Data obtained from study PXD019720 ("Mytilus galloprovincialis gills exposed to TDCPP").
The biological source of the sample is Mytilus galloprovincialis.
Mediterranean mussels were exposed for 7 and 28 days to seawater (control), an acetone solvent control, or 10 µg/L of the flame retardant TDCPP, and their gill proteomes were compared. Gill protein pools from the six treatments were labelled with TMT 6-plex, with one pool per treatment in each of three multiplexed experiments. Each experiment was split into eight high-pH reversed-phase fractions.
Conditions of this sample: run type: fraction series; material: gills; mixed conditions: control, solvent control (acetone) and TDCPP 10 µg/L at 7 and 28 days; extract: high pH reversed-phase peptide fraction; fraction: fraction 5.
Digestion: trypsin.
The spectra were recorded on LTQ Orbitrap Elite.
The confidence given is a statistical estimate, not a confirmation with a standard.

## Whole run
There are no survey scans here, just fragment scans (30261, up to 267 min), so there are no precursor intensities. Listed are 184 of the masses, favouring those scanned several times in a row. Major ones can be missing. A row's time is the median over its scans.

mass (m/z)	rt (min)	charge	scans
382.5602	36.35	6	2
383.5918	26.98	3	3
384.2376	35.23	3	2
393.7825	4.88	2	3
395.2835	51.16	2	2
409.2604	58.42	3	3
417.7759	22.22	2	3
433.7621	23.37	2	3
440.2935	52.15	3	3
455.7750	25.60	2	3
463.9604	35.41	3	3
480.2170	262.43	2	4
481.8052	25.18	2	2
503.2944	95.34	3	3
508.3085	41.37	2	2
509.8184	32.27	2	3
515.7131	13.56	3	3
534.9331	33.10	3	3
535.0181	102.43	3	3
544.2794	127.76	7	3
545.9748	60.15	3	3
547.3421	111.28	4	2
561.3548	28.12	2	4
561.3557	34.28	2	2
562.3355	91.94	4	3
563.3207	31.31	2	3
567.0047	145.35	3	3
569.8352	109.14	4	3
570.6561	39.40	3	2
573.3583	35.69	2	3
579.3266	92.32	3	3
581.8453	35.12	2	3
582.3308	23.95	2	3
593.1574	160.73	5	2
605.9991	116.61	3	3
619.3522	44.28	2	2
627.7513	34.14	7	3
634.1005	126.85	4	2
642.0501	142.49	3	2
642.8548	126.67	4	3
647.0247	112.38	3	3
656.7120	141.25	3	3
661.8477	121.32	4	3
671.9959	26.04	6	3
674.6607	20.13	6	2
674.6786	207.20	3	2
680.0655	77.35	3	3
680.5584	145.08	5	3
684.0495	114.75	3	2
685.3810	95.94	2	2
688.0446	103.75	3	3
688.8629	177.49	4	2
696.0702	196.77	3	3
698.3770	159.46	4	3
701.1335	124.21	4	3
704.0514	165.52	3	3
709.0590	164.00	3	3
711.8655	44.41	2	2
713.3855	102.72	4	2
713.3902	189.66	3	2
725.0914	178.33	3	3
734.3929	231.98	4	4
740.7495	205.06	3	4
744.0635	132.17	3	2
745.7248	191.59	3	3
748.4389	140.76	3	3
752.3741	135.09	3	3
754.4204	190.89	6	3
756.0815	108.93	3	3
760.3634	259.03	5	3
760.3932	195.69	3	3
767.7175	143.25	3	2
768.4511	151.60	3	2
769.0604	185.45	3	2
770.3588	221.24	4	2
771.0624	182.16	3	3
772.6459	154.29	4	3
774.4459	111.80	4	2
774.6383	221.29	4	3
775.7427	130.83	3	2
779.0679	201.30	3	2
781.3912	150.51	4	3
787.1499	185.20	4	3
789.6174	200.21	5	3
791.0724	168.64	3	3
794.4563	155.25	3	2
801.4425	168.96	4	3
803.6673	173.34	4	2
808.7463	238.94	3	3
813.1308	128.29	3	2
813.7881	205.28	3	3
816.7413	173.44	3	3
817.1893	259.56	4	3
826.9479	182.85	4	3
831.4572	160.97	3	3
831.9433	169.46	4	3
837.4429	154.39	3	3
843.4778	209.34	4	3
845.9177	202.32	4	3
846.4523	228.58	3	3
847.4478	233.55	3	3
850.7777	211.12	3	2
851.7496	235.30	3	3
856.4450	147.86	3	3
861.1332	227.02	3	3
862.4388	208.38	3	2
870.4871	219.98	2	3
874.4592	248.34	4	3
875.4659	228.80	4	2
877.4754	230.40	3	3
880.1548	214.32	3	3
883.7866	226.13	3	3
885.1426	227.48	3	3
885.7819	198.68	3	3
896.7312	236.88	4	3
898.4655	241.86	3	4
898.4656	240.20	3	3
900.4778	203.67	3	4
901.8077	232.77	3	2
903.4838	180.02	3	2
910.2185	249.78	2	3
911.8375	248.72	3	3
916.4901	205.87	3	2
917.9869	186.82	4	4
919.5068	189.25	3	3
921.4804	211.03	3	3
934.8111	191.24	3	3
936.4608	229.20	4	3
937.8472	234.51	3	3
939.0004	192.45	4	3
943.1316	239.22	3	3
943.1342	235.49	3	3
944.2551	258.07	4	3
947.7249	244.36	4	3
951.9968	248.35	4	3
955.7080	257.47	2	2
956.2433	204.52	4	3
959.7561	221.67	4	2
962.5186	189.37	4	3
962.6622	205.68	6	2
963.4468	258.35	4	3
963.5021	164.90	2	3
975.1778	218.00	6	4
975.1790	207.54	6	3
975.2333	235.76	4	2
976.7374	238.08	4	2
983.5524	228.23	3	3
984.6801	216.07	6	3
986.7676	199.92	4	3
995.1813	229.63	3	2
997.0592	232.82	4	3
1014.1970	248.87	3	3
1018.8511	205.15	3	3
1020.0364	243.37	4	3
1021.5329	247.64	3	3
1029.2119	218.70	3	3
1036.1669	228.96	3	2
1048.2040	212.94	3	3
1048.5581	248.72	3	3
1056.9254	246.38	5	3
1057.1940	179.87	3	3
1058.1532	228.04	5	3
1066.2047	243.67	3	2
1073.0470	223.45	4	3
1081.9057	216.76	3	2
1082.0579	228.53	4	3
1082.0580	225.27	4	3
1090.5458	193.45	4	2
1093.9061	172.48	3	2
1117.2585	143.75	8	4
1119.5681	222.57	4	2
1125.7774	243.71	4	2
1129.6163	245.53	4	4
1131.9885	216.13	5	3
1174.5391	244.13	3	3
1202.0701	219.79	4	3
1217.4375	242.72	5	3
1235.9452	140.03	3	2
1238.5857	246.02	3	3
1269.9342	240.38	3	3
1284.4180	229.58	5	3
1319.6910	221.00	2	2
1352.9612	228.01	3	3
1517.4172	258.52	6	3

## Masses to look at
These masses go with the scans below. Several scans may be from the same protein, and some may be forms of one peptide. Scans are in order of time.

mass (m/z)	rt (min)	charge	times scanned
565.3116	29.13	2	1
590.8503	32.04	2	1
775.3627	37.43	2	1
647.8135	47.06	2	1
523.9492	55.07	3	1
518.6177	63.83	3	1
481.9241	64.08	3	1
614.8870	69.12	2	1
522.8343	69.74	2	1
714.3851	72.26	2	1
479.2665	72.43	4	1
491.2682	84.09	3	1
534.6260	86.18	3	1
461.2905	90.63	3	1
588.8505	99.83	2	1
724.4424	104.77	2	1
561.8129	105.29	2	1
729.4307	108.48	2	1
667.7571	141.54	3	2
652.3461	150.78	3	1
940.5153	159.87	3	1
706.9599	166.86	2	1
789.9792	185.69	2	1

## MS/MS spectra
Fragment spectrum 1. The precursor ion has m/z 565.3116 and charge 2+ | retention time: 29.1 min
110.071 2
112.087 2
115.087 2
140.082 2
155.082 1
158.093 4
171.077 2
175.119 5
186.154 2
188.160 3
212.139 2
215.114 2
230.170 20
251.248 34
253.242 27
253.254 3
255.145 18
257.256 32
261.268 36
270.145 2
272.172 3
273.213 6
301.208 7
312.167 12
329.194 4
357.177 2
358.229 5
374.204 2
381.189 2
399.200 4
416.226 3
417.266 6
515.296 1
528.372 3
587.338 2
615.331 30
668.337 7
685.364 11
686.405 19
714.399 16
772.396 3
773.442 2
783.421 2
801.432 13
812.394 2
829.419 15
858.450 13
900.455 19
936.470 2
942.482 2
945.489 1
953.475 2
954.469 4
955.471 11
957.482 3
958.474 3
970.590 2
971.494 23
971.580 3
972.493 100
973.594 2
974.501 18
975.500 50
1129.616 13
Identified fragments: 175.119 y1 +R; 272.172 y2 +P; 329.194 y3 +G; 416.226 y4 +S; 515.296 y5 +V; 685.364 y7 +P(ox)G; 772.396 y8 +S; 829.419 y9 +G; 301.208 b1 +(tmt)-A; 358.229 b2 +G; 615.331 b5 +SP(ox)G; 714.399 b6 +V; 801.432 b7 +S; 858.450 b8 +G; 158.093 y1-NH3; 255.145 y2-NH3; 312.167 y3-NH3; 399.200 y4-NH3; 668.337 y7-NH3; 812.394 y9-NH3; 783.421 b7-H2O; 273.213 a1; 417.266 a3; 587.338 a5; 686.405 a6; 773.442 a7; 1129.616 parent; 270.145 P(ox)GV internal; 357.177 SP(ox)GV internal; 112.087 imm R-NH3; 230.170 whole tag
Best match: (tmt)-AGSP(ox)GVSGPR [0.75] / other [0.25]

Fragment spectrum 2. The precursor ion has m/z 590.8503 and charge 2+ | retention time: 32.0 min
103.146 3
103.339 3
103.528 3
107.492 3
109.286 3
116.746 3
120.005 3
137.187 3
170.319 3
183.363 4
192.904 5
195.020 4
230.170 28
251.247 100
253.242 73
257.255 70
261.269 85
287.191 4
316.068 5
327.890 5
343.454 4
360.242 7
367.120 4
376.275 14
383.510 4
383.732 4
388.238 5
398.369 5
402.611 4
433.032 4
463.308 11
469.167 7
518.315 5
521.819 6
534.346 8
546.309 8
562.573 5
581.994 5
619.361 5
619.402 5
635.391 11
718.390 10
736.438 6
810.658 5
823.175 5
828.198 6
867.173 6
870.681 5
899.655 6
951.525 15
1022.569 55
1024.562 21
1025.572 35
Identified fragments: 376.275 y1 +K(tmt); 463.308 y2 +S; 534.346 y3 +A; 635.391 y4 +T; 736.438 y5 +T; 287.191 b1 +(tmt)-G; 388.238 b2 +T; 546.309 b4 +GT; 718.390 b6 +TA; 360.242 a2; 518.315 a4; 230.170 whole tag
Best match: (tmt)-GTGTTASK(tmt) [0.90]

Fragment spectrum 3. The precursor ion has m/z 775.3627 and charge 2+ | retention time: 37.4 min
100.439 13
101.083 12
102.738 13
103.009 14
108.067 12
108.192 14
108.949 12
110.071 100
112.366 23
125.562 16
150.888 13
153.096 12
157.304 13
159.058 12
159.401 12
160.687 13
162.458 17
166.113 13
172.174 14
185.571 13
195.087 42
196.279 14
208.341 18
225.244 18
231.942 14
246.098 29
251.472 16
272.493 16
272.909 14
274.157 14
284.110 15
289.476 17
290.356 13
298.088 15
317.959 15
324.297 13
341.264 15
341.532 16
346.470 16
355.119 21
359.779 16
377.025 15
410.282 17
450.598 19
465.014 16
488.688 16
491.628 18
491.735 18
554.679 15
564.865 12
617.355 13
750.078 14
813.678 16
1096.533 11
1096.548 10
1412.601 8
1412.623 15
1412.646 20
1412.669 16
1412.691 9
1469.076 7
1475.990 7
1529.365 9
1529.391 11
Identified fragments: 1096.533 y11; 1412.669 y14 +GC(cam)V; 195.087 b2 +HG; 355.119 b3 +C(cam); 110.071 imm H
Best match: HGC(cam)VSGTAQLGYSGR [0.60] / other [0.40]

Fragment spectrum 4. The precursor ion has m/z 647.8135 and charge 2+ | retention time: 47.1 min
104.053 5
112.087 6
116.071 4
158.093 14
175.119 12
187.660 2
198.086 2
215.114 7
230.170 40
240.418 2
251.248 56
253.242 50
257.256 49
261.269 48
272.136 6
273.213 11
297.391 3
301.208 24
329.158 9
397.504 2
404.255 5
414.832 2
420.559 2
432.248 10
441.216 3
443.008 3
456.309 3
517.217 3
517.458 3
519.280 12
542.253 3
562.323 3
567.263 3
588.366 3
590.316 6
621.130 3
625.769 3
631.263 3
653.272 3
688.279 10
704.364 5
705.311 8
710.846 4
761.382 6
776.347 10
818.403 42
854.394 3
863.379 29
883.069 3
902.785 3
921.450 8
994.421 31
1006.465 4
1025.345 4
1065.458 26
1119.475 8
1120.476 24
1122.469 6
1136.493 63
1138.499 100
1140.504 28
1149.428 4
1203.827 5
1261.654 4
Identified fragments: 175.119 y1 +R; 705.311 y9; 776.347 y10 +A; 863.379 y11 +S; 994.421 y12 +M; 301.208 b1 +(tmt)-A; 432.248 b2 +M; 519.280 b3 +S; 590.316 b4 +A; 704.364 b6 +GG; 761.382 b7 +G; 818.403 b8 +G; 1006.465 b10 +MG; 158.093 y1-NH3; 215.114 y2-NH3; 272.136 y3-NH3; 329.158 y4-NH3; 517.217 y6-NH3; 631.263 y8-NH3; 688.279 y9-NH3; 273.213 a1; 404.255 a2; 562.323 a4; 104.053 imm M; 112.087 imm R-NH3; 230.170 whole tag
Best match: (tmt)-AMSAGGGGMGGGR [0.99]

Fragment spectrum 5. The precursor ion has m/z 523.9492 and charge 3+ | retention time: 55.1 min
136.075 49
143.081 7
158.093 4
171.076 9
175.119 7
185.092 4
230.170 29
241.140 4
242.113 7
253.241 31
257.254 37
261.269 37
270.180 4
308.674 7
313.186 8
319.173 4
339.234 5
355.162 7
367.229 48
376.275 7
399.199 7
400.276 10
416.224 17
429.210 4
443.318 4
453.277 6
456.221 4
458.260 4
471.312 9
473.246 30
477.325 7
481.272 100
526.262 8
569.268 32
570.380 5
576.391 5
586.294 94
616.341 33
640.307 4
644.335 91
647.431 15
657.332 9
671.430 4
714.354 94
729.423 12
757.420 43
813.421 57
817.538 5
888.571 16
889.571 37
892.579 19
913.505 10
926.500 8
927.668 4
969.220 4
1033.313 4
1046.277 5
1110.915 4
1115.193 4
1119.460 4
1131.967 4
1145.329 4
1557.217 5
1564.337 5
Identified fragments: 175.119 y1 +R; 319.173 y3 +SG; 416.224 y4 +P; 473.246 y5 +G; 586.294 y6 +P(ox); 657.332 y7 +A; 714.354 y8 +G; 813.421 y9 +V; 926.500 y10 +L; 367.229 b1 +(tmt)-H; 481.272 b2 +N; 241.140 b2^2; 644.335 b3 +Y; 757.420 b4 +L; 913.505 b6 +VG; 158.093 y1-NH3; 399.199 y4-NH3; 456.221 y5-NH3; 569.268 y6-NH3; 640.307 y7-NH3; 339.234 a1; 453.277 a2; 616.341 a3; 729.423 a4; 143.081 P(ox)G-CO internal; 171.076 P(ox)G internal; 185.092 AP(ox) internal; 242.113 GAP(ox) internal; 270.180 LVG internal; 355.162 P(ox)GPS internal; 136.075 imm Y; 230.170 whole tag
Best match: (tmt)-HNYLVGAP(ox)GPSGR [0.90]

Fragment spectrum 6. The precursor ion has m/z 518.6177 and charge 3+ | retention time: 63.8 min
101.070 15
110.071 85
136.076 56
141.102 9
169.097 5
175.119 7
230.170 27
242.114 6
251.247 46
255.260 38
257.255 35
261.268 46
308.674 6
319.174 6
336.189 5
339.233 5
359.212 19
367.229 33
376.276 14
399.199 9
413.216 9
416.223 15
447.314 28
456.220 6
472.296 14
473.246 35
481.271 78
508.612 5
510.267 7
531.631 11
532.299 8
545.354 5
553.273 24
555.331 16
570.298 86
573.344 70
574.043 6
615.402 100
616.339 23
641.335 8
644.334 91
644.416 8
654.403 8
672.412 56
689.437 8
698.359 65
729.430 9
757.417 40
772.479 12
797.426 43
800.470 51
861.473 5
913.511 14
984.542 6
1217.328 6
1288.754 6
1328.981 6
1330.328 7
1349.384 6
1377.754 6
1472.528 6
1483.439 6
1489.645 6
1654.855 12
Relative to scan 5, this peptide measures about 15.99 Da lighter. Recurring here: scan 5's b2, b3, b4, b6, y1, y3, y4 and y5. Moved by the same mass: that scan's y6 to 570.298, y7 to 641.335, y8 to 698.359, y9 to 797.426.
Identified fragments: 175.119 y1 +R; 319.174 y3 +SG; 416.223 y4 +P; 473.246 y5 +G; 570.298 y6 +P; 641.335 y7 +A; 698.359 y8 +G; 797.426 y9 +V; 367.229 b1 +(tmt)-H; 481.271 b2 +N; 644.334 b3 +Y; 757.417 b4 +L; 913.511 b6 +VG; 984.542 b7 +A; 399.199 y4-NH3; 456.220 y5-NH3; 553.273 y6-NH3; 532.299 b8-H2O^2; 339.233 a1; 616.339 a3; 141.102 AP-CO internal; 169.097 AP internal; 242.114 GPS internal; 110.071 imm H; 136.076 imm Y; 230.170 whole tag
Best match: (tmt)-HNYLVGAPGPSGR [0.99]
Further peaks fit a co-eluting peptide: (tmt)-EITVQHPAAK(tmt) (3+, m/z 517.98): 376.276 y1; 447.314 y2; 472.296 b2; 573.344 b3; 615.402 y4; 672.412 b4; 800.470 b5

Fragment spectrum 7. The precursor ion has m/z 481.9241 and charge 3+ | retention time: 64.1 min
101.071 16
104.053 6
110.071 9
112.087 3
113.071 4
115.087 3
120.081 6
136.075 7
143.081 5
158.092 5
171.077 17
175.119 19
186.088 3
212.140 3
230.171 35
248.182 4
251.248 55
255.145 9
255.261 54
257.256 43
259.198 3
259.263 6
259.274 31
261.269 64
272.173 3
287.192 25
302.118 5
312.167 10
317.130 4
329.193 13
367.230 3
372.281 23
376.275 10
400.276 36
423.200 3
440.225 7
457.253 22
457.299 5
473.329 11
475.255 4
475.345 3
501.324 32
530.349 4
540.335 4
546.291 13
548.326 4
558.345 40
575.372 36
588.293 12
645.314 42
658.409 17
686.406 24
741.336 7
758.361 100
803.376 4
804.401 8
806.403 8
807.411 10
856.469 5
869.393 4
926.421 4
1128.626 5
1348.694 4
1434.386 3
Identified fragments: 175.119 y1 +R; 272.173 y2 +P; 329.193 y3 +G; 457.253 y4 +Q; 588.293 y5 +M; 645.314 y6 +G; 758.361 y7 +P(ox); 287.192 b1 +(tmt)-G; 400.276 b2 +L; 501.324 b3 +T; 558.345 b4 +G; 686.406 b5 +Q; 856.469 b7 +P(ox)G; 158.092 y1-NH3; 255.145 y2-NH3; 312.167 y3-NH3; 440.225 y4-NH3; 741.336 y7-NH3; 869.393 y8-NH3; 926.421 y9-NH3; 540.335 b4-H2O; 259.198 a1; 372.281 a2; 473.329 a3; 530.349 a4; 658.409 a5; 143.081 P(ox)G-CO internal; 171.077 P(ox)G internal; 186.088 GQ internal; 302.118 P(ox)GM internal; 317.130 GMQ internal; 101.071 imm Q; 104.053 imm M; 112.087 imm R-NH3; 230.171 whole tag
Best match: (tmt)-GLTGQP(ox)GMQGPR [0.99]

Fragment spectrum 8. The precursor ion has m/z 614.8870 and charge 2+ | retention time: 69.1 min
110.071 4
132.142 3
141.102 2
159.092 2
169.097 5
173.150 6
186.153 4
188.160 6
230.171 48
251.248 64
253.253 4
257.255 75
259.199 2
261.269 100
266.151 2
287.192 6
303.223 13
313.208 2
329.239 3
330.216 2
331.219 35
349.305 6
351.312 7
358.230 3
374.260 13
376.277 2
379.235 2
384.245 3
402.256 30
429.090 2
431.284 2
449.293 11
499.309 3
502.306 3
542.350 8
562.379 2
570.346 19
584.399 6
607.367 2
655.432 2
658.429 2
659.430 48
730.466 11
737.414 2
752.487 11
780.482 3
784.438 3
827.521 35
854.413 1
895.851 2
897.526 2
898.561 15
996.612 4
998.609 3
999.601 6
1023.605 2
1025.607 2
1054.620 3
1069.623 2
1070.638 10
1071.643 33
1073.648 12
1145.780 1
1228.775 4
Identified fragments: no assignments
Best match: none found

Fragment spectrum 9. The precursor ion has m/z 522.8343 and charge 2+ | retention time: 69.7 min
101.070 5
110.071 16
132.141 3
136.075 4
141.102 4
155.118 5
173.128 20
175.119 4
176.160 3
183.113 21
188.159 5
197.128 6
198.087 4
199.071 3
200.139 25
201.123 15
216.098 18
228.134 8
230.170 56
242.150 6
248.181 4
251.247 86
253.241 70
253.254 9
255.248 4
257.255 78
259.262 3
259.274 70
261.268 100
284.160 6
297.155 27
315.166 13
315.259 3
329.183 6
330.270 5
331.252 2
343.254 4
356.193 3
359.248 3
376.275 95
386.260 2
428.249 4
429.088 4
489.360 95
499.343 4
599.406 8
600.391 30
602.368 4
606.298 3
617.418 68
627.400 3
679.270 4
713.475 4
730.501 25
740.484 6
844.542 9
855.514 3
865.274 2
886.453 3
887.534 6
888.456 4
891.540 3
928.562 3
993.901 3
Identified fragments: 376.275 y1 +K(tmt); 489.360 y2 +I; 617.418 y3 +Q; 730.501 y4 +L; 844.542 y5 +N; 201.123 b2 +VT; 315.166 b3 +N; 428.249 b4 +L; 359.248 y1-NH3; 599.406 y3-H2O; 600.391 y3-NH3; 713.475 y4-NH3; 928.562 y6-NH3; 183.113 b2-H2O; 297.155 b3-H2O; 173.128 a2; 329.183 TNL internal; 356.193 NLQ internal; 101.070 imm Q; 230.170 whole tag
Best match: VTNLQIK(tmt) [0.99]

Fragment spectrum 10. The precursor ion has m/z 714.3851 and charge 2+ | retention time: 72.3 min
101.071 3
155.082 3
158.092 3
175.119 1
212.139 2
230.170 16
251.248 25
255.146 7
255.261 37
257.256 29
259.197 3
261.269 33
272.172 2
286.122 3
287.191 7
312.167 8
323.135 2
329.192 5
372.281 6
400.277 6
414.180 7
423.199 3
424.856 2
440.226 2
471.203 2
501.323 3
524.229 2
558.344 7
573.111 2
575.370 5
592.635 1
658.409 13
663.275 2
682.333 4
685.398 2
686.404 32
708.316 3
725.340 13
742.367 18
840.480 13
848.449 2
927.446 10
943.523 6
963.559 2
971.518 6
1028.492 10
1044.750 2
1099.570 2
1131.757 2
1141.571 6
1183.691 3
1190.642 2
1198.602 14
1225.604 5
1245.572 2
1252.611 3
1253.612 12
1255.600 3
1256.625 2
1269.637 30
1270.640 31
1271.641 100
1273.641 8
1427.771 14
Compared with scan 7, the neutral mass is about 15.99 Da lighter. Shared peaks include that scan's b1, b2, b3, b4, b5, y1, y2 and y3. Shifted by that mass: scan 7's b7 to 840.480, y7 to 742.367.
Identified fragments: 175.119 y1 +R; 272.172 y2 +P; 329.192 y3 +G; 742.367 y7; 927.446 y9 +GQ; 1028.492 y10 +T; 1141.571 y11 +L; 287.191 b1 +(tmt)-G; 400.277 b2 +L; 501.323 b3 +T; 558.344 b4 +G; 686.404 b5 +Q; 840.480 b7 +PG; 971.518 b8 +M; 1099.570 b9 +Q; 158.092 y1-NH3; 255.146 y2-NH3; 312.167 y3-NH3; 440.226 y4-NH3; 725.340 y7-NH3; 259.197 a1; 372.281 a2; 658.409 a5; 943.523 a8; 1427.771 parent; 286.122 PGM internal; 414.180 QPGM internal; 471.203 PGMQG internal; 101.071 imm Q; 230.170 whole tag
Best match: (tmt)-GLTGQPGMQGPR [0.99]

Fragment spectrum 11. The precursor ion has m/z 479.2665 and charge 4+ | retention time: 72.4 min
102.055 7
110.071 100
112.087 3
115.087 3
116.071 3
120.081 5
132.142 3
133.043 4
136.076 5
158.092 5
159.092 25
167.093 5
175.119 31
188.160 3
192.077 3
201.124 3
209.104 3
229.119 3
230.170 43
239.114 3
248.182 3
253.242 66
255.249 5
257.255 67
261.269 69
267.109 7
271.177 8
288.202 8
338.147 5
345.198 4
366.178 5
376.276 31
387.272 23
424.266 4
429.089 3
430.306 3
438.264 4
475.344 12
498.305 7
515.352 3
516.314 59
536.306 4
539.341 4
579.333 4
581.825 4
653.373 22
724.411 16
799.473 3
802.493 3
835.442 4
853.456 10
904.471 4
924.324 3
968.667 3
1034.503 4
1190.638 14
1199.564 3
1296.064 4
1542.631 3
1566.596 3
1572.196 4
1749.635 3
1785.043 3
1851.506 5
Identified fragments: 175.119 y1 +R; 288.202 y2 +L; 387.272 y3 +V; 516.314 y4 +E; 653.373 y5 +H; 724.411 y6 +A; 853.456 y7 +E; 1199.564 y9 +C(cam)W; 438.264 b3^2 +(tmt)-K(tmt)QC(cam); 1190.638 b5 +WE; 158.092 y1-NH3; 271.177 y2-NH3; 498.305 y4-H2O; 835.442 y7-H2O; 201.124 EV-CO internal; 209.104 AH internal; 229.119 EV internal; 239.114 HE-CO internal; 267.109 HE internal; 338.147 EAH internal; 366.178 HEV internal; 102.055 imm E; 110.071 imm H; 112.087 imm R-NH3; 133.043 imm C(cam); 159.092 imm W; 230.170 whole tag
Best match: (tmt)-K(tmt)QC(cam)WEAHEVLR [0.99]

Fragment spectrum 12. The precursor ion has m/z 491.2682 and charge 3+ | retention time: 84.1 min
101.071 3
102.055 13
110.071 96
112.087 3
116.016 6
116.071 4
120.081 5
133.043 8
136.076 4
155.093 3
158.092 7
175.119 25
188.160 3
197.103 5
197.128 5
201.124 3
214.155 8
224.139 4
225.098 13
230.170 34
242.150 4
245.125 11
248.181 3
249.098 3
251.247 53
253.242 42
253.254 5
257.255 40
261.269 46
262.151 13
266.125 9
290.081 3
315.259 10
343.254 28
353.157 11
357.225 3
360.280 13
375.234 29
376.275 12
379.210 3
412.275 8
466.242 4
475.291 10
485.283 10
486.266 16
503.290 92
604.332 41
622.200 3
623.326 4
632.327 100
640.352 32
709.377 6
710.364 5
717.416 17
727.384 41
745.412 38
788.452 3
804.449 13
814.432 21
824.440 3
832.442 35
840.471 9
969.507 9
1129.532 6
Identified fragments: 175.119 y1 +R; 262.151 y2 +S; 375.234 y3 +I; 640.352 y5 +HQ; 727.384 y6 +S; 840.471 y7 +L; 1129.532 y9 +C(cam)E; 343.254 b1 +(tmt)-L; 503.290 b2 +C(cam); 632.327 b3 +E; 745.412 b4 +L; 832.442 b5 +S; 969.507 b6 +H; 158.092 y1-NH3; 245.125 y2-NH3; 357.225 y3-H2O; 485.283 y4-H2O; 486.266 y4-NH3; 623.326 y5-NH3; 709.377 y6-H2O; 710.364 y6-NH3; 814.432 b5-H2O; 315.259 a1; 475.291 a2; 604.332 a3; 717.416 a4; 804.449 a5; 197.103 SH-CO internal; 201.124 LS internal; 214.155 QI-CO internal; 225.098 SH internal; 242.150 QI internal; 266.125 HQ internal; 290.081 C(cam)E internal; 353.157 SHQ internal; 379.210 HQI internal; 466.242 LSHQ internal; 101.071 imm Q; 102.055 imm E; 110.071 imm H; 112.087 imm R-NH3; 133.043 imm C(cam); 230.170 whole tag
Best match: (tmt)-LC(cam)ELSHQISR [0.99]

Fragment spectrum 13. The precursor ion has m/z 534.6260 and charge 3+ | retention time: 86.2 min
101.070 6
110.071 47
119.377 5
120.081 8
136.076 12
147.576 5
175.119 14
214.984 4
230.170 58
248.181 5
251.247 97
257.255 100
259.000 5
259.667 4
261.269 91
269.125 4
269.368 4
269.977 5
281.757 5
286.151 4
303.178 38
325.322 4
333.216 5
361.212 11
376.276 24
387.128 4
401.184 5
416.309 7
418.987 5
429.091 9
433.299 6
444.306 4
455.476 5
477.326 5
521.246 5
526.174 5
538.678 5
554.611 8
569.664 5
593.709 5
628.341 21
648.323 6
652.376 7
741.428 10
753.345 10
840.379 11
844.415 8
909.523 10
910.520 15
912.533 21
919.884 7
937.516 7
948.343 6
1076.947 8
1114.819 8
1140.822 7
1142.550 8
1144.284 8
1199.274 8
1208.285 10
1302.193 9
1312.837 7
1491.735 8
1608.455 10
Identified fragments: 175.119 y1 +R; 303.178 y2 +Q; 628.341 y5 +PID; 741.428 y6 +L; 361.212 b1 +(tmt)-M; 648.323 b4 +TAD; 286.151 y2-NH3; 937.516 y8-NH3; 844.415 b6-NH3; 333.216 a1; 101.070 imm Q; 230.170 whole tag
Best match: (tmt)-MTADGRLPIDQR [0.90]

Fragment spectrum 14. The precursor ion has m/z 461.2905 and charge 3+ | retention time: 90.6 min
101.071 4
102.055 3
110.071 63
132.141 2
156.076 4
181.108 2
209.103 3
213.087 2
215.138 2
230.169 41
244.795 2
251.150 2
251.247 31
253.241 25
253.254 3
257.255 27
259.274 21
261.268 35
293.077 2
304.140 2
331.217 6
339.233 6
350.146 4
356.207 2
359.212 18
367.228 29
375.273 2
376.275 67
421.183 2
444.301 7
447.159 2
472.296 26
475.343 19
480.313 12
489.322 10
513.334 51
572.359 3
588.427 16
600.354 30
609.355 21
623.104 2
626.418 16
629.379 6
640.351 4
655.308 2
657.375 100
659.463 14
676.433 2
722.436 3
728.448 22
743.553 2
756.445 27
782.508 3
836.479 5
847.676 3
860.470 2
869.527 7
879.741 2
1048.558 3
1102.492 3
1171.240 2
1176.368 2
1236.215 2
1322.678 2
Identified fragments: 376.275 y1 +K(tmt); 513.334 y2 +H; 626.418 y3 +L; 782.508 y5 +GV; 359.212 b1 +(tmt)-E; 472.296 b2 +L; 600.354 b3 +Q; 657.375 b4 +G; 756.445 b5 +V; 869.527 b6 +L; 640.351 b4-NH3; 331.217 a1; 444.301 a2; 572.359 a3; 629.379 a4; 728.448 a5; 251.150 LH internal; 101.071 imm Q; 102.055 imm E; 110.071 imm H; 230.169 whole tag
Best match: (tmt)-ELQGVLHK(tmt) [0.99]
Further peaks fit a co-eluting peptide: (tmt)-HLEINPDHAIVK(tmt) (4+, m/z 461.78): 475.343 y2; 480.313 b2; 588.427 y3; 609.355 b3; 659.463 y4; 722.436 b4; 836.479 b5; 1048.558 b7

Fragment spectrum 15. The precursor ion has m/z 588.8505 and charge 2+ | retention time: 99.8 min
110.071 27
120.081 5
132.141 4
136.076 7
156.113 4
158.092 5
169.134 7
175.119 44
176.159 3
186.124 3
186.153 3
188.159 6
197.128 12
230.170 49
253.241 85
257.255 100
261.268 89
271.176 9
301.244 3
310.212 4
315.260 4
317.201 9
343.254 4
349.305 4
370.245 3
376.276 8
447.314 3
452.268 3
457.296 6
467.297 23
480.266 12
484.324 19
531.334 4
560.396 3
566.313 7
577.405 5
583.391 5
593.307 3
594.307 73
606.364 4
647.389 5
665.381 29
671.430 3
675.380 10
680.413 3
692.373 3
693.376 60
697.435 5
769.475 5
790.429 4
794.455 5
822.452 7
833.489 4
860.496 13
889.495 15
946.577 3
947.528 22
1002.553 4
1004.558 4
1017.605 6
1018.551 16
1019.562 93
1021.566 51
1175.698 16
Identified fragments: 175.119 y1 +R; 484.324 y4 +PVI; 583.391 y5 +V; 697.435 y6 +N; 860.496 y7 +Y; 317.201 b1 +(tmt)-S; 480.266 b2 +Y; 594.307 b3 +N; 693.376 b4 +V; 790.429 b5 +P; 889.495 b6 +V; 158.092 y1-NH3; 271.176 y2-NH3; 370.245 y3-NH3; 467.297 y4-NH3; 680.413 y6-NH3; 452.268 a2; 566.313 a3; 665.381 a4; 310.212 PVI internal; 136.076 imm Y; 230.170 whole tag
Best match: (tmt)-SYNVPVIR [0.99]

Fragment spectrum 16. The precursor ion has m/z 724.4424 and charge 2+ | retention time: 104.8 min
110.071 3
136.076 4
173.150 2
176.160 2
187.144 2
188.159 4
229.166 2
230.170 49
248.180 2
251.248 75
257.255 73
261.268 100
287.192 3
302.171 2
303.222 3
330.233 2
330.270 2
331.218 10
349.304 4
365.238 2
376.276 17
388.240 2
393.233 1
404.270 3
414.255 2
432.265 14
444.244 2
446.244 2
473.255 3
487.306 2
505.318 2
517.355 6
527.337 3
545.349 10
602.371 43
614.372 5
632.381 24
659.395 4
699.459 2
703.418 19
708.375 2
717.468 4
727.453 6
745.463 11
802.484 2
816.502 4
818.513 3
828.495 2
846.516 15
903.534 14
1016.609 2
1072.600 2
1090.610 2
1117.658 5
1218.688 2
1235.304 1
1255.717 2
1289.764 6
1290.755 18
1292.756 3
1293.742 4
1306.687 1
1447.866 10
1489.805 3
Identified fragments: 376.276 y1 +K(tmt); 505.318 y2 +E; 602.371 y3 +P; 703.418 y4 +T; 816.502 y5 +I; 903.534 y6 +S; 1016.609 y7 +I; 1117.658 y8 +T; 331.218 b1 +(tmt)-T; 432.265 b2 +T; 545.349 b3 +I; 632.381 b4 +S; 745.463 b5 +I; 846.516 b6 +T; 1072.600 b8 +PE; 487.306 y2-H2O; 414.255 b2-H2O; 527.337 b3-H2O; 614.372 b4-H2O; 727.453 b5-H2O; 828.495 b6-H2O; 303.222 a1; 404.270 a2; 517.355 a3; 717.468 a5; 818.513 a6; 1447.866 parent; 302.171 TIS internal; 230.170 whole tag
Best match: (tmt)-TTISITPEK(tmt) [0.99]

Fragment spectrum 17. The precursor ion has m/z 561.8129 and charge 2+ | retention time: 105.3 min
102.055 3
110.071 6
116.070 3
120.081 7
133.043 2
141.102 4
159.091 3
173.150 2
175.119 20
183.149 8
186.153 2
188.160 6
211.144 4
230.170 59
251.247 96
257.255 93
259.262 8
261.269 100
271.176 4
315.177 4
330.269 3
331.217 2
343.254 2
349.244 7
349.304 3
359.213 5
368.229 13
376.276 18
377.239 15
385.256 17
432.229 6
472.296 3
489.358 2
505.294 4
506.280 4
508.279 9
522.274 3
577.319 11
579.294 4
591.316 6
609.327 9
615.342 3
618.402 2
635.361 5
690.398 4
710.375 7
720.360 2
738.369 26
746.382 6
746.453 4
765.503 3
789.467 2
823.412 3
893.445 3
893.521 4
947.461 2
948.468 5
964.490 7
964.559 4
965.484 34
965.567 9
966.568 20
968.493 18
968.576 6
Identified fragments: 175.119 y1 +R; 385.256 y3 +PI; 615.342 y5 +TE; 746.382 y6 +M; 377.239 b1 +(tmt)-F; 508.279 b2 +M; 609.327 b3 +T; 738.369 b4 +E; 271.176 y2-NH3; 368.229 y3-NH3; 591.316 b3-H2O; 720.360 b4-H2O; 349.244 a1; 710.375 a4; 102.055 imm E; 120.081 imm F; 230.170 whole tag
Best match: (tmt)-FMTEPIR [0.95]

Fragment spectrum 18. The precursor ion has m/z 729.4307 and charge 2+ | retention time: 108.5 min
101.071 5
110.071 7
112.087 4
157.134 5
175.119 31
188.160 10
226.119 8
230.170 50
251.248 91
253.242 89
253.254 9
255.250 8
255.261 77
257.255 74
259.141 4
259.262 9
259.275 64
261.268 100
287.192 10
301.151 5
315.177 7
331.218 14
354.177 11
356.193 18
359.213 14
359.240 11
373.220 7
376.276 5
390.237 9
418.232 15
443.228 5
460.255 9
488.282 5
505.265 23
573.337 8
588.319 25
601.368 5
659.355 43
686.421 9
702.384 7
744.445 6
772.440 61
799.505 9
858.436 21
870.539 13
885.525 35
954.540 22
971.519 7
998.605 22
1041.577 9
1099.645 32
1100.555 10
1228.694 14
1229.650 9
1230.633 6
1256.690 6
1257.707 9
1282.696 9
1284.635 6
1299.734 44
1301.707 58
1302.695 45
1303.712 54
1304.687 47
Identified fragments: 175.119 y1 +R; 373.220 y3 +PT; 573.337 y5 +LS; 686.421 y6 +I; 799.505 y7 +L; 870.539 y8 +A; 1099.645 y10 +TQ; 359.213 b1 +(tmt)-E; 588.319 b3 +TQ; 659.355 b4 +A; 772.440 b5 +L; 885.525 b6 +I; 998.605 b7 +L; 259.141 y2-NH3; 356.193 y3-NH3; 443.228 y4-NH3; 331.218 a1; 744.445 a5; 301.151 TQA internal; 101.071 imm Q; 112.087 imm R-NH3; 230.170 whole tag
Best match: (tmt)-ETQALILSPTR [0.99]
Further peaks fit a co-eluting peptide: (tmt)-GMSPQQLEAIR (2+, m/z 729.90): 359.240 y3; 418.232 b2; 488.282 y4; 505.265 b3; 601.368 y5; 858.436 b6; 954.540 y8; 971.519 b7; 1100.555 b8

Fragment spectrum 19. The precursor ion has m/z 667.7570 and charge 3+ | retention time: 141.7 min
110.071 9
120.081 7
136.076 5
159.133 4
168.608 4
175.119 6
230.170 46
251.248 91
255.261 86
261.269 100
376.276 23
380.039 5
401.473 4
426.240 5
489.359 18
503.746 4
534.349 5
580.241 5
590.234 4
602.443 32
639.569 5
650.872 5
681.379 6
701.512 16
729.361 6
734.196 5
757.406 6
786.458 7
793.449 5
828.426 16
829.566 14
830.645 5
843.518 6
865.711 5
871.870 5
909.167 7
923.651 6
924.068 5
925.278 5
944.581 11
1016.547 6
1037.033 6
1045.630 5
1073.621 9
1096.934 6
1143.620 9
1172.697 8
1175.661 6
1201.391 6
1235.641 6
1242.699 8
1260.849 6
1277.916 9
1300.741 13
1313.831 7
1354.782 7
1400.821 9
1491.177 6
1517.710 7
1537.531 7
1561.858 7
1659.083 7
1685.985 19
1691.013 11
Identified fragments: 376.276 y1 +K(tmt); 489.359 y2 +L; 602.443 y3 +L; 701.512 y4 +V; 944.581 b4; 1073.621 b5 +E; 1172.697 b6 +V; 1300.741 b7 +Q; 650.872 b7^2; 1045.630 a5; 230.170 whole tag
Best match: (tmt)-LEK(tmt)DEVQVLLK(tmt) [0.99]

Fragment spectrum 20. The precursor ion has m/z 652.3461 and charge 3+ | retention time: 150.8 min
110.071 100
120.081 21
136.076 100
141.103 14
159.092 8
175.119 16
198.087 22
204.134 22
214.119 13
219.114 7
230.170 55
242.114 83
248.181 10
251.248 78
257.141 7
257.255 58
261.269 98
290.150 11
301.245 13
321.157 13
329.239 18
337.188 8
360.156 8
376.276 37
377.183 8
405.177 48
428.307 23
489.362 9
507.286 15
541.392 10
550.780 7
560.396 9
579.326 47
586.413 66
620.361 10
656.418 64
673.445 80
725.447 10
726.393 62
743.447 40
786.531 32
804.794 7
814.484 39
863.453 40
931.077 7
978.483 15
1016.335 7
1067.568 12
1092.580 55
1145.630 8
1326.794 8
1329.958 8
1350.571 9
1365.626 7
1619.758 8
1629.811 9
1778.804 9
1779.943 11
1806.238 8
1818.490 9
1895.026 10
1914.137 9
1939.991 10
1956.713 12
Identified fragments: 175.119 y1 +R; 579.326 y5; 726.393 y6 +F; 863.453 y7 +H; 978.483 y8 +D; 329.239 b1 +(tmt)-V; 428.307 b2 +V; 541.392 b3 +I; 656.418 b4 +D; 743.447 b5 +S; 814.484 b6 +A; 1092.580 b8 +YD; 321.157 y2-NH3; 725.447 b5-H2O; 301.245 a1; 219.114 FA internal; 290.150 FAA internal; 110.071 imm H; 120.081 imm F; 136.076 imm Y; 230.170 whole tag
Best match: (tmt)-VVIDSAYDHFAAVYR [0.99]

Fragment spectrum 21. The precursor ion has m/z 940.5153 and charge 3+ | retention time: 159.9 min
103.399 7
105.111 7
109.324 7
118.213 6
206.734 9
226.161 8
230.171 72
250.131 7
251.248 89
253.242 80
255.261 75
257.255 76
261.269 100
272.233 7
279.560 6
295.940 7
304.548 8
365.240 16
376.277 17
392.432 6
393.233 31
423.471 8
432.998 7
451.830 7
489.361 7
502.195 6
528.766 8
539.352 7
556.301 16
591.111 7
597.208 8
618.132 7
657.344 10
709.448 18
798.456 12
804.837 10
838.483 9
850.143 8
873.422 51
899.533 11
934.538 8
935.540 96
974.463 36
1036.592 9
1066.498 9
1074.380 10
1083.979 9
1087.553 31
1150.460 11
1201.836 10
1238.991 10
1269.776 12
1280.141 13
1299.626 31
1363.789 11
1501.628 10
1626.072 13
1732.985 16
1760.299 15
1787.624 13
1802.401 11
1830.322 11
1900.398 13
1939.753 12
Identified fragments: 376.277 y1 +K(tmt); 489.361 y2 +I; 709.448 y4 +GY; 838.483 y5 +E; 935.540 y6 +P; 1732.985 y11; 393.233 b1 +(tmt)-Y; 556.301 b2 +Y; 657.344 b3 +T; 873.422 b5 +TD; 974.463 b6 +T; 1087.553 b7 +L; 1299.626 b9 +PD; 365.240 a1; 798.456 PDIK(tmt)D internal; 230.171 whole tag
Best match: (tmt)-YYTTDTLPDIK(tmt)DPEGYIK(tmt) [0.99]

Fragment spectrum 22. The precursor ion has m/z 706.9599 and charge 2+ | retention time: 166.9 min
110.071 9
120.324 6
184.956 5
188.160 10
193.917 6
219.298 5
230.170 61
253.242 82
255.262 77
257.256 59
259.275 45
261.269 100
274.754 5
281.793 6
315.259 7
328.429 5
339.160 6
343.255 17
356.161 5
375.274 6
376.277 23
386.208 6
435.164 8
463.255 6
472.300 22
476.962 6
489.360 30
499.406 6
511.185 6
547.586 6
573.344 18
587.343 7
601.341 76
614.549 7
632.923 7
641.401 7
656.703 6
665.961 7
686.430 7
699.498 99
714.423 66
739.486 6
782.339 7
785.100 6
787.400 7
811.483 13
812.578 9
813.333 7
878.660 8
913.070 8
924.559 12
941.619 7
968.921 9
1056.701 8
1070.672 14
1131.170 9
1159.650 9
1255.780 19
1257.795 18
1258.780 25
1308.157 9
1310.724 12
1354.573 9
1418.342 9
Identified fragments: 376.277 y1 +K(tmt); 489.360 y2 +L; 699.498 y4 +PL; 812.578 y5 +L; 941.619 y6 +E; 1070.672 y7 +E; 343.255 b1 +(tmt)-L; 472.300 b2 +E; 601.341 b3 +E; 714.423 b4 +L; 811.483 b5 +P; 924.559 b6 +L; 315.259 a1; 573.344 a3; 686.430 a4; 230.170 whole tag
Best match: (tmt)-LEELPLLK(tmt) [0.99]

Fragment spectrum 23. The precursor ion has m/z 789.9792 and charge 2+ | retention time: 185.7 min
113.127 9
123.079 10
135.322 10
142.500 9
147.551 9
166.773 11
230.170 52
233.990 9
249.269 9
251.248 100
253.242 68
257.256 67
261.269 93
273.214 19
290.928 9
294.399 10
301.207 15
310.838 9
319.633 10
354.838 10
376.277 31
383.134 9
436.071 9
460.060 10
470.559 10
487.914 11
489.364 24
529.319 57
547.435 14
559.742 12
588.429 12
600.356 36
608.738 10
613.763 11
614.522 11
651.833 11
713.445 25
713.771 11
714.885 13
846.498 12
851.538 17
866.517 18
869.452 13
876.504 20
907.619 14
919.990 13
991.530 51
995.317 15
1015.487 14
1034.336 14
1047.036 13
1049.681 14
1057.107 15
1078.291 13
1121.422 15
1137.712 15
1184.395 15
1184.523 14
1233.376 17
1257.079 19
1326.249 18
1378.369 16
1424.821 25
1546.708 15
Identified fragments: 376.277 y1 +K(tmt); 489.364 y2 +I; 588.429 y3 +V; 866.517 y5 +YD; 301.207 b1 +(tmt)-A; 529.319 b3 +LD; 600.356 b4 +A; 713.445 b5 +L; 876.504 b6 +Y; 991.530 b7 +D; 273.214 a1; 230.170 whole tag
Best match: (tmt)-ALDALYDVIK(tmt) [0.99]

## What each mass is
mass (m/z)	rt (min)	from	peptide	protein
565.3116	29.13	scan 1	(tmt)-AGSP(ox)GVSGPR (uncertain)	Uncharacterized protein (A0A8B6EZW5), if the peptide is right
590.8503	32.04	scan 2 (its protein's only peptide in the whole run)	(tmt)-GTGTTASK(tmt)	Phospholipase A-2-activating protein (A0A8B6D2P0) (rests on one peptide)
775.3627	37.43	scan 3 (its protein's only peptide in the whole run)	HGC(cam)VSGTAQLGYSGR (uncertain)	H-type lectin domain-containing protein (A0A8B6FPG5), if the peptide is right (rests on one peptide)
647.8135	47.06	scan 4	(tmt)-AMSAGGGGMGGGR	Nucleolin (A0A8B6CDF0)
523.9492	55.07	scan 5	(tmt)-HNYLVGAP(ox)GPSGR	Uncharacterized protein (A0A8B6EZW5)
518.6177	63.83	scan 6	(tmt)-HNYLVGAPGPSGR	Uncharacterized protein (A0A8B6EZW5)
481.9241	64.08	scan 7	(tmt)-GLTGQP(ox)GMQGPR	Uncharacterized protein (A0A8B6EZW5)
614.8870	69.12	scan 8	unknown	-
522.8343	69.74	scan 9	VTNLQIK(tmt)	Nucleolin (A0A8B6CDF0)
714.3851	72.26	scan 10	(tmt)-GLTGQPGMQGPR	Uncharacterized protein (A0A8B6EZW5)
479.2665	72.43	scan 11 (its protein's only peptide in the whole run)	(tmt)-K(tmt)QC(cam)WEAHEVLR	Dynein axonemal heavy chain (A0A8B6GAC4) (rests on one peptide)
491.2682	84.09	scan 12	(tmt)-LC(cam)ELSHQISR	Leucine-rich repeat-containing protein 34 (A0A8B6E320)
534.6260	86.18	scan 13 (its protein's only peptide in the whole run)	(tmt)-MTADGRLPIDQR	Solute carrier family 25 (Mitochondrial oxoglutarate transporter), member 11 (A0A8B6HFA9) (rests on one peptide)
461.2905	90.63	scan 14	(tmt)-ELQGVLHK(tmt)	Nucleolin (A0A8B6CDF0)
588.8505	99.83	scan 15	(tmt)-SYNVPVIR	Uncharacterized protein (A0A8B6D786)
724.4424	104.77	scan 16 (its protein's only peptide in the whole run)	(tmt)-TTISITPEK(tmt)	EF-hand domain-containing protein (A0A8B6EQ50) (rests on one peptide)
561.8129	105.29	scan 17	(tmt)-FMTEPIR	RNA helicase (A0A8B6CGZ2)
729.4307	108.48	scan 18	(tmt)-ETQALILSPTR	RNA helicase (A0A8B6CGZ2)
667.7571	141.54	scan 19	(tmt)-LEK(tmt)DEVQVLLK(tmt)	Uncharacterized protein (A0A8B6EVW3)
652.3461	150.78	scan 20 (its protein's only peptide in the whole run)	(tmt)-VVIDSAYDHFAAVYR	Heat shock protein beta-11 (A0A8B6BI19) (rests on one peptide)
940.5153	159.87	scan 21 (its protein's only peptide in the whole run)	(tmt)-YYTTDTLPDIK(tmt)DPEGYIK(tmt)	Signal transducer and activator of transcription 5B (A0A8B6BH13) (rests on one peptide)
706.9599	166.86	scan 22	(tmt)-LEELPLLK(tmt)	Eukaryotic translation initiation factor 3 subunit A (A0A8B6EYI6)
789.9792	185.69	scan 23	(tmt)-ALDALYDVIK(tmt)	Eukaryotic translation initiation factor 3 subunit A (A0A8B6EYI6)

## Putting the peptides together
- Scans 4, 9 and 14: 3 peptides of Nucleolin (MGAL_10B010794, A0A8B6CDF0). These scans cover residues 85-91, 97-104 and 416-428 of its 837 residues.
- Scans 5, 6, 7 and 10: 2 peptides of Uncharacterized protein (MGAL_10B003274, A0A8B6EZW5). These scans cover residues 70-82 and 108-119 of its 288 residues. Scan 1 may belong here too.
- Scans 17 and 18: 2 peptides of RNA helicase (MGAL_10B070386, A0A8B6CGZ2). These scans cover residues 94-104 and 220-226 of its 399 residues.
- Scans 22 and 23: 2 peptides of Eukaryotic translation initiation factor 3 subunit A (MGAL_10B047468, A0A8B6EYI6). These scans cover residues 27-36 and 700-707 of its 921 residues.